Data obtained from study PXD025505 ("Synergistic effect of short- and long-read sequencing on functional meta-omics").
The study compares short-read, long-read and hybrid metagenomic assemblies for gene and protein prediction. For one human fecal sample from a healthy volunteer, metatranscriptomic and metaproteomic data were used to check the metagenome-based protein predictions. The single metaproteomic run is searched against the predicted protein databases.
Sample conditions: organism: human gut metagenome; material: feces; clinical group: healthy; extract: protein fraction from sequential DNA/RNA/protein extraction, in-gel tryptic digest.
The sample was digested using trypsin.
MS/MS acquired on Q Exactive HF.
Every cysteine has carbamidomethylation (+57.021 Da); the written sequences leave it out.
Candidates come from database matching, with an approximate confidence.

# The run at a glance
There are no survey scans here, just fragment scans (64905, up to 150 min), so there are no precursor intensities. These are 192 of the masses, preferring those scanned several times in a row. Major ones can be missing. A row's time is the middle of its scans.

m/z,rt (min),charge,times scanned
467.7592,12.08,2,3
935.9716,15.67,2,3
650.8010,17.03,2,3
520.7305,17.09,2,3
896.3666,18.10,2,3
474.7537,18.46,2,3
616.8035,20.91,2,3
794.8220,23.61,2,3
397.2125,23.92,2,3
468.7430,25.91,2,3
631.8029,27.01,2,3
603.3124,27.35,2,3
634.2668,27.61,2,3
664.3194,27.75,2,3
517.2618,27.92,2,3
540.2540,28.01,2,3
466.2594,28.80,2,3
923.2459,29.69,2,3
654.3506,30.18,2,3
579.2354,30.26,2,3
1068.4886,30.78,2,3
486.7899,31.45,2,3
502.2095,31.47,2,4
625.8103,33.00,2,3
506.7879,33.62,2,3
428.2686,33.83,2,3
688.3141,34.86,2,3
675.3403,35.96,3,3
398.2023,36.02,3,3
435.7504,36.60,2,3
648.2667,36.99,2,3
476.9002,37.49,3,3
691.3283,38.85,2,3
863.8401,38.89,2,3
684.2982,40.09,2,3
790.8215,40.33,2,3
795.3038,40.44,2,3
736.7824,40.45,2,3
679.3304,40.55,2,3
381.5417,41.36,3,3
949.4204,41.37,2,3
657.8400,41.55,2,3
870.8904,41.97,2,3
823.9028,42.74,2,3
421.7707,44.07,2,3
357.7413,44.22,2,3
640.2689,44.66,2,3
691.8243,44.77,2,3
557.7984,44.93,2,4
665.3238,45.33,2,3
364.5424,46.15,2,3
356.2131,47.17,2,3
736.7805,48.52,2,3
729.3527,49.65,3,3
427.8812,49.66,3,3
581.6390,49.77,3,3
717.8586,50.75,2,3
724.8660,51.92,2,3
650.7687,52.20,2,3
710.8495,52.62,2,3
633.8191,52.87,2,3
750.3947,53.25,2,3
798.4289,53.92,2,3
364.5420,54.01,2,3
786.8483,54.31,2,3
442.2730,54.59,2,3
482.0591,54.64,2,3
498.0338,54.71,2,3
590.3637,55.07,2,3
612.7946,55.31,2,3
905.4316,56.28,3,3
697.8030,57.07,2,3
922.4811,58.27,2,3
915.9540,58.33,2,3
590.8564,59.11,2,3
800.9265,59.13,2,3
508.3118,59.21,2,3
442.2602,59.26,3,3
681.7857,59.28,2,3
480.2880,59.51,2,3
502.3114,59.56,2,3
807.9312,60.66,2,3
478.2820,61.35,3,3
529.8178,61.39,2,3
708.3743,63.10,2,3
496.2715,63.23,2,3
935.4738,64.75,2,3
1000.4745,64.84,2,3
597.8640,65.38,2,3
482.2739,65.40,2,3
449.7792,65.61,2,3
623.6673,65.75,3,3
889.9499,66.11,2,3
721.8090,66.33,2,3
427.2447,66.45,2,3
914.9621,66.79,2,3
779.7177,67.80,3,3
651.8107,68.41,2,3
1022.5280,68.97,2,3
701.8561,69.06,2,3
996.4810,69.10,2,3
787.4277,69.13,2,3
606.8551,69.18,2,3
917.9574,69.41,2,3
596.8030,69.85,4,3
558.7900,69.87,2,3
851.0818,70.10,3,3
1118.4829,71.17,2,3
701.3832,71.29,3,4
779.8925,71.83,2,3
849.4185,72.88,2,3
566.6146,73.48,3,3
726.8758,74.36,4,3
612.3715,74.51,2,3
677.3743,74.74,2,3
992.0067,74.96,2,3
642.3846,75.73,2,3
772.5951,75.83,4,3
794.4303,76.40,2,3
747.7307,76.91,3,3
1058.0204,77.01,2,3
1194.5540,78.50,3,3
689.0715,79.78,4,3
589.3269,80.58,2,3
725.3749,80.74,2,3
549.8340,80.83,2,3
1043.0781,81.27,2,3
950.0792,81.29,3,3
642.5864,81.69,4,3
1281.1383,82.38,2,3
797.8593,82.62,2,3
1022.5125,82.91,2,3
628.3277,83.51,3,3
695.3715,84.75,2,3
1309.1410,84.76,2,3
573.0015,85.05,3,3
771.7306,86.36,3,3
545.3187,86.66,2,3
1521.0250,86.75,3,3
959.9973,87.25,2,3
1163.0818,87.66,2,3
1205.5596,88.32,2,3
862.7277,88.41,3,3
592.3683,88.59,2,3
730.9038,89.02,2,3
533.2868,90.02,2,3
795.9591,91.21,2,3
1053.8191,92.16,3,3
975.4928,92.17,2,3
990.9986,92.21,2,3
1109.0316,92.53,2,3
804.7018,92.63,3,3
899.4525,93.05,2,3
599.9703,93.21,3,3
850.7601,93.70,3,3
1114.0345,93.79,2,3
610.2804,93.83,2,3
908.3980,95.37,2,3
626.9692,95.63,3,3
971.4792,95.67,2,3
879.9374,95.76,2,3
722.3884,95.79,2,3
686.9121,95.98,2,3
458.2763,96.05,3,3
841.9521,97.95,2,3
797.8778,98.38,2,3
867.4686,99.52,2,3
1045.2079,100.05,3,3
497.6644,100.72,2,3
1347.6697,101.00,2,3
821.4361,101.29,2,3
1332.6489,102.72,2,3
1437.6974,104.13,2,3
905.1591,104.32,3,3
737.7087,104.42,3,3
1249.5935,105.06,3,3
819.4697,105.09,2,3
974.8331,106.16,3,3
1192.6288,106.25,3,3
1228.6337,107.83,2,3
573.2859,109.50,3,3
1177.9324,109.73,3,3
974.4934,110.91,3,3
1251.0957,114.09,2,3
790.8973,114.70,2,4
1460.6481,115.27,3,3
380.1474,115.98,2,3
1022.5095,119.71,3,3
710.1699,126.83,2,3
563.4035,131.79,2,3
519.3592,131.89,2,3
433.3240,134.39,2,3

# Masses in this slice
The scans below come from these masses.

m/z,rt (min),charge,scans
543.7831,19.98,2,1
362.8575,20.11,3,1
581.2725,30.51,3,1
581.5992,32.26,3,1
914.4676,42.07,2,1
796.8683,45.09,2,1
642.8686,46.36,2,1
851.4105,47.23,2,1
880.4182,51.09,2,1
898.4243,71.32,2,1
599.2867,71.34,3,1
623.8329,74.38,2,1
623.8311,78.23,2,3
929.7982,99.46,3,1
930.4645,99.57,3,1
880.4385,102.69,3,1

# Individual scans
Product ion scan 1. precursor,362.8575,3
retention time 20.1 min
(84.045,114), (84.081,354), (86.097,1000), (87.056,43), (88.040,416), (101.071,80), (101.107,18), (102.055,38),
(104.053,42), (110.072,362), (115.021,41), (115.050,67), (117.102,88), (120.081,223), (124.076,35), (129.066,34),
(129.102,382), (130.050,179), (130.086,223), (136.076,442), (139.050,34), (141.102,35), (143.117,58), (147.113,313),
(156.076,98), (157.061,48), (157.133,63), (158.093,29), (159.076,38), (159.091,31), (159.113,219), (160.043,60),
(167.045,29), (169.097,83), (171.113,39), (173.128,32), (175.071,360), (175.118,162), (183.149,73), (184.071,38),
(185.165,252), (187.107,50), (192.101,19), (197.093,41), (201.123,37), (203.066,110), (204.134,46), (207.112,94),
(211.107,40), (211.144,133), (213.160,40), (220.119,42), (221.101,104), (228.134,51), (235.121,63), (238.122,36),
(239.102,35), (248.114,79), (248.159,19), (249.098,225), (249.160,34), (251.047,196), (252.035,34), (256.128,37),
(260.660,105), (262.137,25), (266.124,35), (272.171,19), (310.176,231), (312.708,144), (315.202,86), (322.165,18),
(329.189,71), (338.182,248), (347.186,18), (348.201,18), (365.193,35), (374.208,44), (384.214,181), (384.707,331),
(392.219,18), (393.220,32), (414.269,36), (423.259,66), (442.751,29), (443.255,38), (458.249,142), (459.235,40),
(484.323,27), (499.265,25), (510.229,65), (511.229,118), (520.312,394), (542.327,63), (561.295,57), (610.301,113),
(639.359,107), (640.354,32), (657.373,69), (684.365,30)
Candidates: {"DSVQHPLYK": "high"}
Fragment assignments:
84.045,imm Q-17
84.081,imm K-17
86.097,imm L/I
88.040,a1
101.071,imm Q
101.107,imm K
110.072,imm H
129.102,y1-18
130.086,y1-17
136.076,imm Y
147.113,y1
159.113,SV-28 internal
169.097,SV-18 internal
175.071,a2
183.149,PL-28 internal
187.107,SV internal
203.066,b2
211.144,PL internal
228.134,VQ internal
260.660,y4^2
266.124,QH internal
310.176,y2
329.189,y5^2
348.201,HPL internal
365.193,VQH internal
374.208,PLY internal
384.707,y6-17^2
393.220,y6^2
423.259,y3
442.751,y7^2
520.312,y4
657.373,y5

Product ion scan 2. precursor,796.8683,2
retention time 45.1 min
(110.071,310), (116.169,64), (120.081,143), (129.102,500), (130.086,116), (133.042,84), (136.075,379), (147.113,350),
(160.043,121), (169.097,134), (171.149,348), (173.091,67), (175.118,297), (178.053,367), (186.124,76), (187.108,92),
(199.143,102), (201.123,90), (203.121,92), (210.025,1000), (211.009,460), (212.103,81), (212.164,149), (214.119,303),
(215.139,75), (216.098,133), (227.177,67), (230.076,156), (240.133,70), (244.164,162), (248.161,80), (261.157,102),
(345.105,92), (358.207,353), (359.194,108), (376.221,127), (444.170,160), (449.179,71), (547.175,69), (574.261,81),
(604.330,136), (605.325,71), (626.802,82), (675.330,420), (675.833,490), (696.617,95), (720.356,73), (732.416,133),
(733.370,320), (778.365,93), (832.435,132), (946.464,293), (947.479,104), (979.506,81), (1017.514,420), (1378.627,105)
Candidates: no peptide assigned

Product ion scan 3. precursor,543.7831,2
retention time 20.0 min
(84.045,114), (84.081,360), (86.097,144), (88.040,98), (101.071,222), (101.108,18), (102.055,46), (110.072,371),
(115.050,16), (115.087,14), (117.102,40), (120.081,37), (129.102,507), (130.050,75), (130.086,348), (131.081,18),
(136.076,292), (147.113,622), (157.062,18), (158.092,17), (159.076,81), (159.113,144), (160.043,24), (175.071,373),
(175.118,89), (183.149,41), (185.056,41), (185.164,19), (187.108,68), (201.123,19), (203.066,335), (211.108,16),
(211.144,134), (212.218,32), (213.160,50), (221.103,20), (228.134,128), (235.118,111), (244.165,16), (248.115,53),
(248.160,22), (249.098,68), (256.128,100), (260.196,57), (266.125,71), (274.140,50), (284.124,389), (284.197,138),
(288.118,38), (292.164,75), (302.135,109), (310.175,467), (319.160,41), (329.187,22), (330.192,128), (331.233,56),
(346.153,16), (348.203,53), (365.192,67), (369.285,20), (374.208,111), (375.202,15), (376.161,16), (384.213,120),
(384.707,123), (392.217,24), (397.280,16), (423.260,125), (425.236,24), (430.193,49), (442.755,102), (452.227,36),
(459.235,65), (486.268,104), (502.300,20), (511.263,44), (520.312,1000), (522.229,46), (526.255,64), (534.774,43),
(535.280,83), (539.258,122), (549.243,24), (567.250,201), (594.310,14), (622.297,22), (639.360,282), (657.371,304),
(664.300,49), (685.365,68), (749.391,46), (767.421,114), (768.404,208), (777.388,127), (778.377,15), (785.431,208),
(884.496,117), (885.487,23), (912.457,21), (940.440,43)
The same neutral mass as scan 1, in a different charge state and at about the same time. The peaks in common include that scan's b2, y1, y2, y3, y4, y5, y5^2 and y7^2.
Candidates: {"DSVQHPLYK": "high"}
Fragment assignments:
84.045,imm Q-17
84.081,imm K-17
86.097,imm L/I
88.040,a1
101.071,imm Q
101.108,imm K
110.072,imm H
129.102,y1-18
130.086,y1-17
136.076,imm Y
147.113,y1
159.113,SV-28 internal
175.071,a2
183.149,PL-28 internal
185.056,b2-18
187.108,SV internal
203.066,b2
211.144,PL internal
228.134,VQ internal
235.118,HP internal
266.125,QH internal
274.140,a3
284.124,b3-18
292.164,y2-18
302.135,b3
310.175,y2
329.187,y5^2
348.203,HPL internal
365.192,VQH internal
374.208,PLY internal
384.707,y6-17^2
423.260,y3
430.193,b4
442.755,y7^2
452.227,SVQH internal
486.268,y8^2
502.300,y4-18
511.263,HPLY internal
520.312,y4
534.774,precursor-18^2
539.258,a5
549.243,b5-18
567.250,b5
657.371,y5
664.300,b6
749.391,a7
768.404,y6-17
777.388,b7
785.431,y6
884.496,y7

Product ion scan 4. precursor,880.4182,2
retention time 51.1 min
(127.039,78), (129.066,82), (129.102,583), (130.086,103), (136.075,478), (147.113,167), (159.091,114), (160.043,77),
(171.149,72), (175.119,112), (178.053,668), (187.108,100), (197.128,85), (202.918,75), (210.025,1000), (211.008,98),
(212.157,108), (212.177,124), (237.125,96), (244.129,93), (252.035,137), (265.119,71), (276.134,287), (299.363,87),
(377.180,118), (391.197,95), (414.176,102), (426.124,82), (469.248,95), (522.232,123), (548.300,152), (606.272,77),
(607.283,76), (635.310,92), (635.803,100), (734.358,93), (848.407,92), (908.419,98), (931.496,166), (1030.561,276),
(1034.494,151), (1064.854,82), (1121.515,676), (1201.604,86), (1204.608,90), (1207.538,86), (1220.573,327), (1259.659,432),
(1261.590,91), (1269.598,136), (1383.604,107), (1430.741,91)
Candidates: {"GAFTYVSWNADESGKK": "high"}
Fragment assignments:
129.066,b2
129.102,y1-18
130.086,y1-17
136.075,imm Y
147.113,y1
159.091,imm W
276.134,b3
377.180,b4
522.232,b5-18
548.300,y5
734.358,y7
848.407,y8
1034.494,y9
1121.515,y10
1220.573,y11

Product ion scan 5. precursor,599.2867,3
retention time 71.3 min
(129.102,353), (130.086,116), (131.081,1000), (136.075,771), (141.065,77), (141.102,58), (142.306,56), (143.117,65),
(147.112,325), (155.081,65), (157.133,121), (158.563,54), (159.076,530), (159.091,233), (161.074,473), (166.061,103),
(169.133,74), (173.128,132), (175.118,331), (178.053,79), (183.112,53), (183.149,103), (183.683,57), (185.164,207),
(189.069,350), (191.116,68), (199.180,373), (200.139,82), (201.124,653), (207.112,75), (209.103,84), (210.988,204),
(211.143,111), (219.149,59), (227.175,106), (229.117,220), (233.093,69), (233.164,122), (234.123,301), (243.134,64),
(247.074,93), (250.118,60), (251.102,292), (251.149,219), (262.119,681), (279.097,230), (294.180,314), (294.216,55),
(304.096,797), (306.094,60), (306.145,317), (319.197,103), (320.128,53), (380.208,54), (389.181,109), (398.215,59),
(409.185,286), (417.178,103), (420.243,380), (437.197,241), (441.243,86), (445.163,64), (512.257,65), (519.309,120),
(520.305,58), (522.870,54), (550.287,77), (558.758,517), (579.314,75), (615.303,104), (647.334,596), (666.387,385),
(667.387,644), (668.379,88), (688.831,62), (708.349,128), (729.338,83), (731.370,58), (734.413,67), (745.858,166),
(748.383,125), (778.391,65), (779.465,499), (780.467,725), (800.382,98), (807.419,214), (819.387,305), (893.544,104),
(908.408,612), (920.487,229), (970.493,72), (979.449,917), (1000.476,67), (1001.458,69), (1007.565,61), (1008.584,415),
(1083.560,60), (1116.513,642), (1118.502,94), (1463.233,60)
Candidates: {"SAFNFIHACTPIMMR": "high"}
Fragment assignments:
131.081,a2
141.065,b2-18
159.076,b2
175.118,y1
306.145,b3
398.215,FIH internal
409.185,FNF internal
437.197,y3
512.257,NFIH internal
550.287,y4
558.758,y9^2
615.303,y10^2
647.334,y5
688.831,y11^2
731.370,y6-17
745.858,b13^2
748.383,y6
800.382,b7-17
819.387,y13^2
908.408,y7
979.449,y8
1116.513,y9
Apparently also in the isolation window: GMDIIFVTTAK/2 at m/z 598.32, with y1 147.112, b2 189.069, b3 304.096, y3 319.197, b4 417.178, y4 420.243, y5 519.309, y7 779.465

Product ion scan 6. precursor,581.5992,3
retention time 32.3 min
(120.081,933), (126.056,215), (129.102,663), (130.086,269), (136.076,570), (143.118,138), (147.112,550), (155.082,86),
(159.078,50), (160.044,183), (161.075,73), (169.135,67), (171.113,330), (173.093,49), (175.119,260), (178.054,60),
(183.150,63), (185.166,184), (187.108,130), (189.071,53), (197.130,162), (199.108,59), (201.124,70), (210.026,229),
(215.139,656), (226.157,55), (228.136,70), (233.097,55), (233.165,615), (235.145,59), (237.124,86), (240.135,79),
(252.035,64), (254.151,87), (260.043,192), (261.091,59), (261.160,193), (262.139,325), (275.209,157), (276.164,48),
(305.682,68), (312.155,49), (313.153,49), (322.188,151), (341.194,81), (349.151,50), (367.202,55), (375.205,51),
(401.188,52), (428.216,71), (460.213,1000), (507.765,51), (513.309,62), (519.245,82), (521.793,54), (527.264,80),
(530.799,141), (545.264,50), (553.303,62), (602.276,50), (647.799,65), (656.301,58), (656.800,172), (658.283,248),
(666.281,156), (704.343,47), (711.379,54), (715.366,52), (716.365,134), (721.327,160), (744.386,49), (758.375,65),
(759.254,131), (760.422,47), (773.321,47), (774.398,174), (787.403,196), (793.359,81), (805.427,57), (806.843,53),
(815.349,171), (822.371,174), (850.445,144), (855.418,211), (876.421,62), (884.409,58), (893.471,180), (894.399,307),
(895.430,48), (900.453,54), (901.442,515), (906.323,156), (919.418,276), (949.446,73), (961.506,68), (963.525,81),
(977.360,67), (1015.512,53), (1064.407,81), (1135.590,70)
Candidates: {"IGMESSMITHEAN[Deamidated]GHK": "fairly high"}
Fragment assignments:
129.102,y1-18
130.086,y1-17
143.118,a2
147.112,y1
171.113,b2
341.194,y3
527.264,y5
647.799,y12-18^2
656.301,y6
656.800,y12^2
721.327,y13^2
793.359,y7
806.843,y15-17^2
815.349,y15^2
894.399,y8

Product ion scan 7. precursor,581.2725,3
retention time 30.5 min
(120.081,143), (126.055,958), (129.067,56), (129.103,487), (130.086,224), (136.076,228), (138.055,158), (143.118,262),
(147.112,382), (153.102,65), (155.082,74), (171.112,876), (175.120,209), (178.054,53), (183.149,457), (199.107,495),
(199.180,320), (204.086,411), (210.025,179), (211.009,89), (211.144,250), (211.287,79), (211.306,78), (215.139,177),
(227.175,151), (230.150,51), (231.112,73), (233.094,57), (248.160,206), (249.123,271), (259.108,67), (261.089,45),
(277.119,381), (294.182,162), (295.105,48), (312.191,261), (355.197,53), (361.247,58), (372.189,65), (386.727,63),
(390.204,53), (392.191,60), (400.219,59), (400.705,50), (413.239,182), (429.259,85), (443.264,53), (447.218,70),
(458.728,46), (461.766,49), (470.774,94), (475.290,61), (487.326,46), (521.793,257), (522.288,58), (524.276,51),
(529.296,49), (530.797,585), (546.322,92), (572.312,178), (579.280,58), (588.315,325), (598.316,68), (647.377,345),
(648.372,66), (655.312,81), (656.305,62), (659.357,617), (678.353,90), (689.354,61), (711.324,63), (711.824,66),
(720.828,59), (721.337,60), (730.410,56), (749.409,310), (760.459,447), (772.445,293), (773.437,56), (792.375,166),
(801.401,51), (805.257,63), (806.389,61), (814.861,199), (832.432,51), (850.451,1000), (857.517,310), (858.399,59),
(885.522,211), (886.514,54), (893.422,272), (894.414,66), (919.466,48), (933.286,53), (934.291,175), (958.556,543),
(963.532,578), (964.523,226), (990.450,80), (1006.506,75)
Compared with scan 6, this peptide measures about 0.98 Da lighter. Shared peaks include scan 6's b2 and y1. Shifted by that mass, divided by the ion's charge: that scan's y6 to 655.312, y7 to 792.375, y8 to 893.422, y12^2 to 656.305, y13^2 to 720.828.
Candidates: {"IGMESSMITHEANGHK": "high"}
Fragment assignments:
129.103,y1-18
130.086,y1-17
143.118,a2
147.112,y1
153.102,b2-18
171.112,b2
447.218,y8^2
655.312,y6
656.305,y12^2
711.824,y13-18^2
720.828,y13^2
792.375,y7
814.861,y15^2
893.422,y8
1006.506,y9

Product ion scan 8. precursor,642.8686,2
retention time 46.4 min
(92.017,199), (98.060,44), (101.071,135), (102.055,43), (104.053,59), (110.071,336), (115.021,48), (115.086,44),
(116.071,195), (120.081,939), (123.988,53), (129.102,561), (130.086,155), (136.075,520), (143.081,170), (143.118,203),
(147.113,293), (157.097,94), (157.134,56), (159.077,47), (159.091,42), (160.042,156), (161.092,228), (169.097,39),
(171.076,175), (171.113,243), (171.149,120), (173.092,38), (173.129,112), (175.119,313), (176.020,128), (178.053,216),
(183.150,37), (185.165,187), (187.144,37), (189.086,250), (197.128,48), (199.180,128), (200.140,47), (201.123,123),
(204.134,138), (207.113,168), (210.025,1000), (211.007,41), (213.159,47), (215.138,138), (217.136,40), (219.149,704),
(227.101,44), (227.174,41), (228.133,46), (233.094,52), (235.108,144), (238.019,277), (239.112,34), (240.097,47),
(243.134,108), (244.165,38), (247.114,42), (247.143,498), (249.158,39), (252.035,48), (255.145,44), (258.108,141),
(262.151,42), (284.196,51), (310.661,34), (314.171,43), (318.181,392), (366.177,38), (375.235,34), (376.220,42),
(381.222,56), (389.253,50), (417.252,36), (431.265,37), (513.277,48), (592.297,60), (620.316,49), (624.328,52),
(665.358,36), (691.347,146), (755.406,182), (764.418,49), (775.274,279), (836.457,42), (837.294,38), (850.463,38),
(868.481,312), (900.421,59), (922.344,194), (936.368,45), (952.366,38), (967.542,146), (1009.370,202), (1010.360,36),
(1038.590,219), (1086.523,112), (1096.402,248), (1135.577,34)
Candidates: {"FVAVLIEHTAGK": "high"}
Fragment assignments:
102.055,imm E
110.071,imm H
120.081,imm F
129.102,y1-18
130.086,y1-17
147.113,y1
204.134,y2
219.149,a2
247.143,b2
284.196,AVL internal
318.181,b3
376.220,y4
389.253,a4
417.252,b4
513.277,y5
755.406,y7
868.481,y8
967.542,y9
1038.590,y10

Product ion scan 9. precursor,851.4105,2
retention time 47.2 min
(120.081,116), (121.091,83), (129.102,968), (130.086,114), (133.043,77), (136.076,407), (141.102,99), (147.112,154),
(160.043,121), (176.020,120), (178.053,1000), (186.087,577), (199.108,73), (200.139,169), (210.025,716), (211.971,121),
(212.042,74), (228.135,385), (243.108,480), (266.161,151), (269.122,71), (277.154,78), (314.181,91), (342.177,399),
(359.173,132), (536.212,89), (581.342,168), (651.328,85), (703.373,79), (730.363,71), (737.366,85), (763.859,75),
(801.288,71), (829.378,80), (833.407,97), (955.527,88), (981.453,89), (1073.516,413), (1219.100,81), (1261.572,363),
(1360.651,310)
Candidates: {"NAGVVGMGGACFPTHVK": "fairly high"}
Fragment assignments:
120.081,imm F
129.102,y1-18
130.086,y1-17
133.043,imm C(cam)
147.112,y1
186.087,b2
228.135,AGV internal
243.108,b3
314.181,a4
342.177,b4
581.342,y5
730.363,y14^2
1073.516,y10
1261.572,y12
1360.651,y13

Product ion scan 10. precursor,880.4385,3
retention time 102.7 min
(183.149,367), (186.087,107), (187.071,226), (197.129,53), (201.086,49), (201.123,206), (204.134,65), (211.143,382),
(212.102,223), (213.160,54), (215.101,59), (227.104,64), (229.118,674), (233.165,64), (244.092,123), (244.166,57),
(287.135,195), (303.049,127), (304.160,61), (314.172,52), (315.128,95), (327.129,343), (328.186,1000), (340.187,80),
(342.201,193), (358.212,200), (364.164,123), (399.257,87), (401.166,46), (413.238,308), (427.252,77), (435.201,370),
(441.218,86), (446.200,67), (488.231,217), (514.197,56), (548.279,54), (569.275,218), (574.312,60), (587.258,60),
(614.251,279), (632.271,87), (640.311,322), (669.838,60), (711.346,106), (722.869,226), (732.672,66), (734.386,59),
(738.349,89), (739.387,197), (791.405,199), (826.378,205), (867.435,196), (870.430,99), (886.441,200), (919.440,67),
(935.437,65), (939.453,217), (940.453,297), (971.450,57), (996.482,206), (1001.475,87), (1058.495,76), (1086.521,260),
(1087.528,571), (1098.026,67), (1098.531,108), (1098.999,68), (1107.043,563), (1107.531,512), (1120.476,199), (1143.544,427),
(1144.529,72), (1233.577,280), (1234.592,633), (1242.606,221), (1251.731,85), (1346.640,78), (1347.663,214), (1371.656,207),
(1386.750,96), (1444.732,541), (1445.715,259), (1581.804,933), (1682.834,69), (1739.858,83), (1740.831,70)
Candidates: {"IDVVPNDFGTPLEVFEQVAQHER": "high"}
Fragment assignments:
183.149,PL-28 internal
197.129,VP internal
201.123,a2
211.143,PL internal
212.102,PN internal
215.101,DV internal
229.118,b2
287.135,y2-17
304.160,y2
327.129,PND internal
328.186,b3
340.187,PLE internal
342.201,LEV internal
399.257,a4
427.252,b4
441.218,y3
569.275,y4
640.311,y5
739.387,y6
791.405,y13^2
867.435,y7
870.430,y15^2
935.437,y16-17^2
939.453,b9-18
940.453,b9-17
996.482,y8
1001.475,y17^2
1058.495,b10
1098.026,y19-18^2
1098.531,y19-17^2
1107.043,y19^2
1143.544,y9
1242.606,y10
1371.656,y11
1581.804,y13
1682.834,y14
1739.858,y15

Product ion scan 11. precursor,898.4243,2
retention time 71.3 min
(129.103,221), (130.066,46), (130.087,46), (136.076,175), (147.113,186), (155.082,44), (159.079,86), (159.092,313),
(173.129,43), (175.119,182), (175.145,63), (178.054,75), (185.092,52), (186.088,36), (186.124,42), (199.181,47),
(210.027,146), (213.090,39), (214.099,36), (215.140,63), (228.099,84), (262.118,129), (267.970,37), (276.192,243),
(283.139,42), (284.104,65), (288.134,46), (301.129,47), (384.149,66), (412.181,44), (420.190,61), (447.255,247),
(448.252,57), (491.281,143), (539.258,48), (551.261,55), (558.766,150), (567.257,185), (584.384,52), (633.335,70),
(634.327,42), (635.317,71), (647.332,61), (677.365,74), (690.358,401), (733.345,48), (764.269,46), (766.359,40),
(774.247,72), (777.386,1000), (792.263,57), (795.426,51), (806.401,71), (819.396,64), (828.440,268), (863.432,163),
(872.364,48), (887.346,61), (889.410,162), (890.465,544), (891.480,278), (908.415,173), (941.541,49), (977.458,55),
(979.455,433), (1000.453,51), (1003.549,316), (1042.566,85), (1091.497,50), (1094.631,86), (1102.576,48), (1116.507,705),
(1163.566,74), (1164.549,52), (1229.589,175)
Same neutral mass as scan 5, at another charge and at about the same time. The peaks in common include scan 5's b2, y1, y5, y7, y8, y9, y9^2 and y13^2.
Candidates: {"SAFNFIHACTPIMMR": "high"}
Fragment assignments:
159.079,b2
175.119,y1
288.134,b3-18
420.190,b4
539.258,a5
558.766,y9^2
567.257,b5
647.332,y5
819.396,y13^2
889.410,precursor-18^2
908.415,y7
979.455,y8
1116.507,y9
1229.589,y10

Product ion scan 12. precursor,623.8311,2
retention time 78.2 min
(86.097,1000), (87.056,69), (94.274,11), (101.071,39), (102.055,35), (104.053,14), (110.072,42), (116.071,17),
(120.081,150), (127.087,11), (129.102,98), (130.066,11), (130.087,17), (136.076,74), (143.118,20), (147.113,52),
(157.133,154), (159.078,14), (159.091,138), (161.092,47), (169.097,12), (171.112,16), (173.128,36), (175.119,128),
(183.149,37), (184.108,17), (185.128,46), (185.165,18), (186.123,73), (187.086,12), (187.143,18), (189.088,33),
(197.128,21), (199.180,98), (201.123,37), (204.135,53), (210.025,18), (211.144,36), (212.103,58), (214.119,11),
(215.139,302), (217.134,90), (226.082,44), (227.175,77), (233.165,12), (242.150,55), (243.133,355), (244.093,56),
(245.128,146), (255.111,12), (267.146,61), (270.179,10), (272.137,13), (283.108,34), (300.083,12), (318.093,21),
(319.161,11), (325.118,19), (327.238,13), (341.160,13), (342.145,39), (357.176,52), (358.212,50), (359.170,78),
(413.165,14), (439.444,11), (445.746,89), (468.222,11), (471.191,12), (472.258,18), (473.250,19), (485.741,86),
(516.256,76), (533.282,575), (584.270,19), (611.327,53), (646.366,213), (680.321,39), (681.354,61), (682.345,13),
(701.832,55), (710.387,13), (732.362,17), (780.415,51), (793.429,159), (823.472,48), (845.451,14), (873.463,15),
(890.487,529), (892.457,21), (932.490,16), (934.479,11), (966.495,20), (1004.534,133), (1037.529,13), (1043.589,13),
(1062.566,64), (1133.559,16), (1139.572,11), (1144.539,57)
Candidates: {"IENPFIPFNR": "fairly high"}
Fragment assignments:
86.097,imm L/I
87.056,imm N
102.055,imm E
120.081,imm F
175.119,y1
183.149,IP-28 internal
184.108,NP-28 internal
211.144,IP internal
212.103,NP internal
215.139,a2
217.134,PF-28 internal
226.082,EN-18 internal
243.133,b2
244.093,EN internal
245.128,PF internal
272.137,y2-17
357.176,b3
358.212,PFI internal
359.170,NPF internal
445.746,y7^2
472.258,NPFI internal
516.256,y4-17
533.282,y4
584.270,b5-17
646.366,y5
793.429,y6
873.463,y7-17
890.487,y7
1004.534,y8

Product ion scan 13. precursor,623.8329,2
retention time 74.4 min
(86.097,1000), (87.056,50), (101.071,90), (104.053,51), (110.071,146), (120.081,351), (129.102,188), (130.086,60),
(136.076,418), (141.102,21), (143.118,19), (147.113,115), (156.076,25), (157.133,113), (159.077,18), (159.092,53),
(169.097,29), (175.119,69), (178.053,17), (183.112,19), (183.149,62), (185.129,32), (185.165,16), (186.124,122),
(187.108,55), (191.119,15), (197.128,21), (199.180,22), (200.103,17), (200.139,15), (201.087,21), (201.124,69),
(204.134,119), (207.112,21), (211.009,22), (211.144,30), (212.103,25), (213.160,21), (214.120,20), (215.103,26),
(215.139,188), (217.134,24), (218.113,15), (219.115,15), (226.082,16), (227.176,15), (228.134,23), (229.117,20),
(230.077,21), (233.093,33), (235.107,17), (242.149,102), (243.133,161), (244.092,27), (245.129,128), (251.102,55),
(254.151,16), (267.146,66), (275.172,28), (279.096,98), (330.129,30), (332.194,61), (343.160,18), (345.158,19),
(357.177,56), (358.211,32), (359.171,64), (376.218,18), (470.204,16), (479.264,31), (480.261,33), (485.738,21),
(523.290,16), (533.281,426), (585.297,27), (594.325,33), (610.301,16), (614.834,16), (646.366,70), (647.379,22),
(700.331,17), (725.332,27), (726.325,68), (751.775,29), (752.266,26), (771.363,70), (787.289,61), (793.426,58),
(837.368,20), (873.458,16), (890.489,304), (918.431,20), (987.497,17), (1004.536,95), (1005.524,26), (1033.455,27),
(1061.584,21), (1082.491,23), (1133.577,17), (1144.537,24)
Same precursor as scan 12, but 4 min earlier. Recurring here: that scan's b2, b3, y1, y4, y5, y6, y7 and y8.
Candidates: {"IENPFIPFNR": "fairly high"}
Fragment assignments:
86.097,imm L/I
87.056,imm N
120.081,imm F
175.119,y1
183.149,IP-28 internal
211.144,IP internal
212.103,NP internal
215.139,a2
217.134,PF-28 internal
226.082,EN-18 internal
243.133,b2
244.092,EN internal
245.129,PF internal
357.177,b3
358.211,PFI internal
359.171,NPF internal
533.281,y4
614.834,precursor-18^2
646.366,y5
793.426,y6
873.458,y7-17
890.489,y7
987.497,y8-17
1004.536,y8
1133.577,y9

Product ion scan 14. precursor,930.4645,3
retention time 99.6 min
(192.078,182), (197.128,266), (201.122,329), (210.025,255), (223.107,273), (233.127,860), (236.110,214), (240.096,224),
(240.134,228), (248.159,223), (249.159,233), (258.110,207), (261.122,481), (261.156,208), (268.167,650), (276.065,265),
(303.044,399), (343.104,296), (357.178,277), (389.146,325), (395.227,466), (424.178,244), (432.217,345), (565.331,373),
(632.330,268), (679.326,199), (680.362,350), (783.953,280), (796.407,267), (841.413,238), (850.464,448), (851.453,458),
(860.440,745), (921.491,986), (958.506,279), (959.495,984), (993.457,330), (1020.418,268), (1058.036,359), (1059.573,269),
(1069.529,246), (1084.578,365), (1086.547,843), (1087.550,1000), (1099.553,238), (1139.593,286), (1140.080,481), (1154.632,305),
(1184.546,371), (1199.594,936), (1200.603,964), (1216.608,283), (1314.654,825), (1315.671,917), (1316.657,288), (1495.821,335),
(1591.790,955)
Candidates: {"VSGIRPAFEELDCLDYAGLDAVFTK via the M+3 peak": "fairly high"}
Fragment assignments:
248.159,y2
389.146,LDC internal
395.227,y3
565.331,y5
680.362,y6
850.464,y8
921.491,y9
1069.529,b10-17
1084.578,y10
1086.547,b10
1087.550,b10 iso1
1199.594,y11
1200.603,y11 iso1
1314.654,b12

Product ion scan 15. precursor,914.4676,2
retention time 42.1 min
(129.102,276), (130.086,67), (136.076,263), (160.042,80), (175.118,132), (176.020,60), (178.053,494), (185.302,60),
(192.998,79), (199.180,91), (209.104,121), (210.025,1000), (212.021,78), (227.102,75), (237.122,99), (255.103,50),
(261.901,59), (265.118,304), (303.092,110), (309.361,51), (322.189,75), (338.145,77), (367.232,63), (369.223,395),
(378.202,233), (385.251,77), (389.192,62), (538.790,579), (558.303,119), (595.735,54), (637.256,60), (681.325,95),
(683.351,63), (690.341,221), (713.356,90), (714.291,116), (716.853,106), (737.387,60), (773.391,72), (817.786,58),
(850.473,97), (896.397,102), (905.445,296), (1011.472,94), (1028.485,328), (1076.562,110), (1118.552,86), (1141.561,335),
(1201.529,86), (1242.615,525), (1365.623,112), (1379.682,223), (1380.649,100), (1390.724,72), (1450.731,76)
Candidates: {"TYLAHTLNNTCVAPPR": "fairly high"}
Fragment assignments:
136.076,imm Y
175.118,y1
209.104,AH internal
237.122,a2
265.118,b2
322.189,LAH internal
369.223,y3
378.202,b3
690.341,y12^2
716.853,y13-18^2
773.391,y14-18^2
905.445,precursor-18^2
1011.472,b9-17
1028.485,y9
1141.561,y10
1242.615,y11
1379.682,y12
1450.731,y13

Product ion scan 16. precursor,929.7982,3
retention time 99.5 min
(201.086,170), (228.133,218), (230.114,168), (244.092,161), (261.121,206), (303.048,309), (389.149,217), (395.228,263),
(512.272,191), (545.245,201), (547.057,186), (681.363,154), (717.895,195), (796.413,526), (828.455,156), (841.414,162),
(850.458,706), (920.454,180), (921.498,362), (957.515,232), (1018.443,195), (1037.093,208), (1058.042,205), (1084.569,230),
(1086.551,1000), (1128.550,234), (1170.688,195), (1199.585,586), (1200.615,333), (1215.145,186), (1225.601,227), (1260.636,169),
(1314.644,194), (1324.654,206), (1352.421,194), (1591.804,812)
Candidates: {"VSGIRPAFEELDCLDYAGLDAVFTK via the M+1 peak": "fairly high"}
Fragment assignments:
389.149,LDC internal
395.228,y3
828.455,b8
850.458,y8
921.498,y9
957.515,b9
1084.569,y10
1086.551,b10
1128.550,y20-18^2
1199.585,y11
1314.644,b12

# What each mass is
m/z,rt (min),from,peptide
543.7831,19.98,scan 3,DSVQHPLYK
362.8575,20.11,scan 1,DSVQHPLYK
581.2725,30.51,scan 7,IGMESSMITHEANGHK
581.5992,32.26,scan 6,IGMESSMITHEAN[Deamidated]GHK
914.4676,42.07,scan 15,TYLAHTLNNTCVAPPR
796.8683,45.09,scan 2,not assigned
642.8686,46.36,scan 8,FVAVLIEHTAGK
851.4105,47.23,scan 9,NAGVVGMGGACFPTHVK
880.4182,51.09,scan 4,GAFTYVSWNADESGKK
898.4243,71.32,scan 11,SAFNFIHACTPIMMR
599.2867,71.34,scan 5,SAFNFIHACTPIMMR
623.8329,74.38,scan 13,IENPFIPFNR
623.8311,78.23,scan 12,IENPFIPFNR
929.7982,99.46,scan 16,VSGIRPAFEELDCLDYAGLDAVFTK via the M+1 peak
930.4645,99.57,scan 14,VSGIRPAFEELDCLDYAGLDAVFTK via the M+3 peak
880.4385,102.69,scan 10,IDVVPNDFGTPLEVFEQVAQHER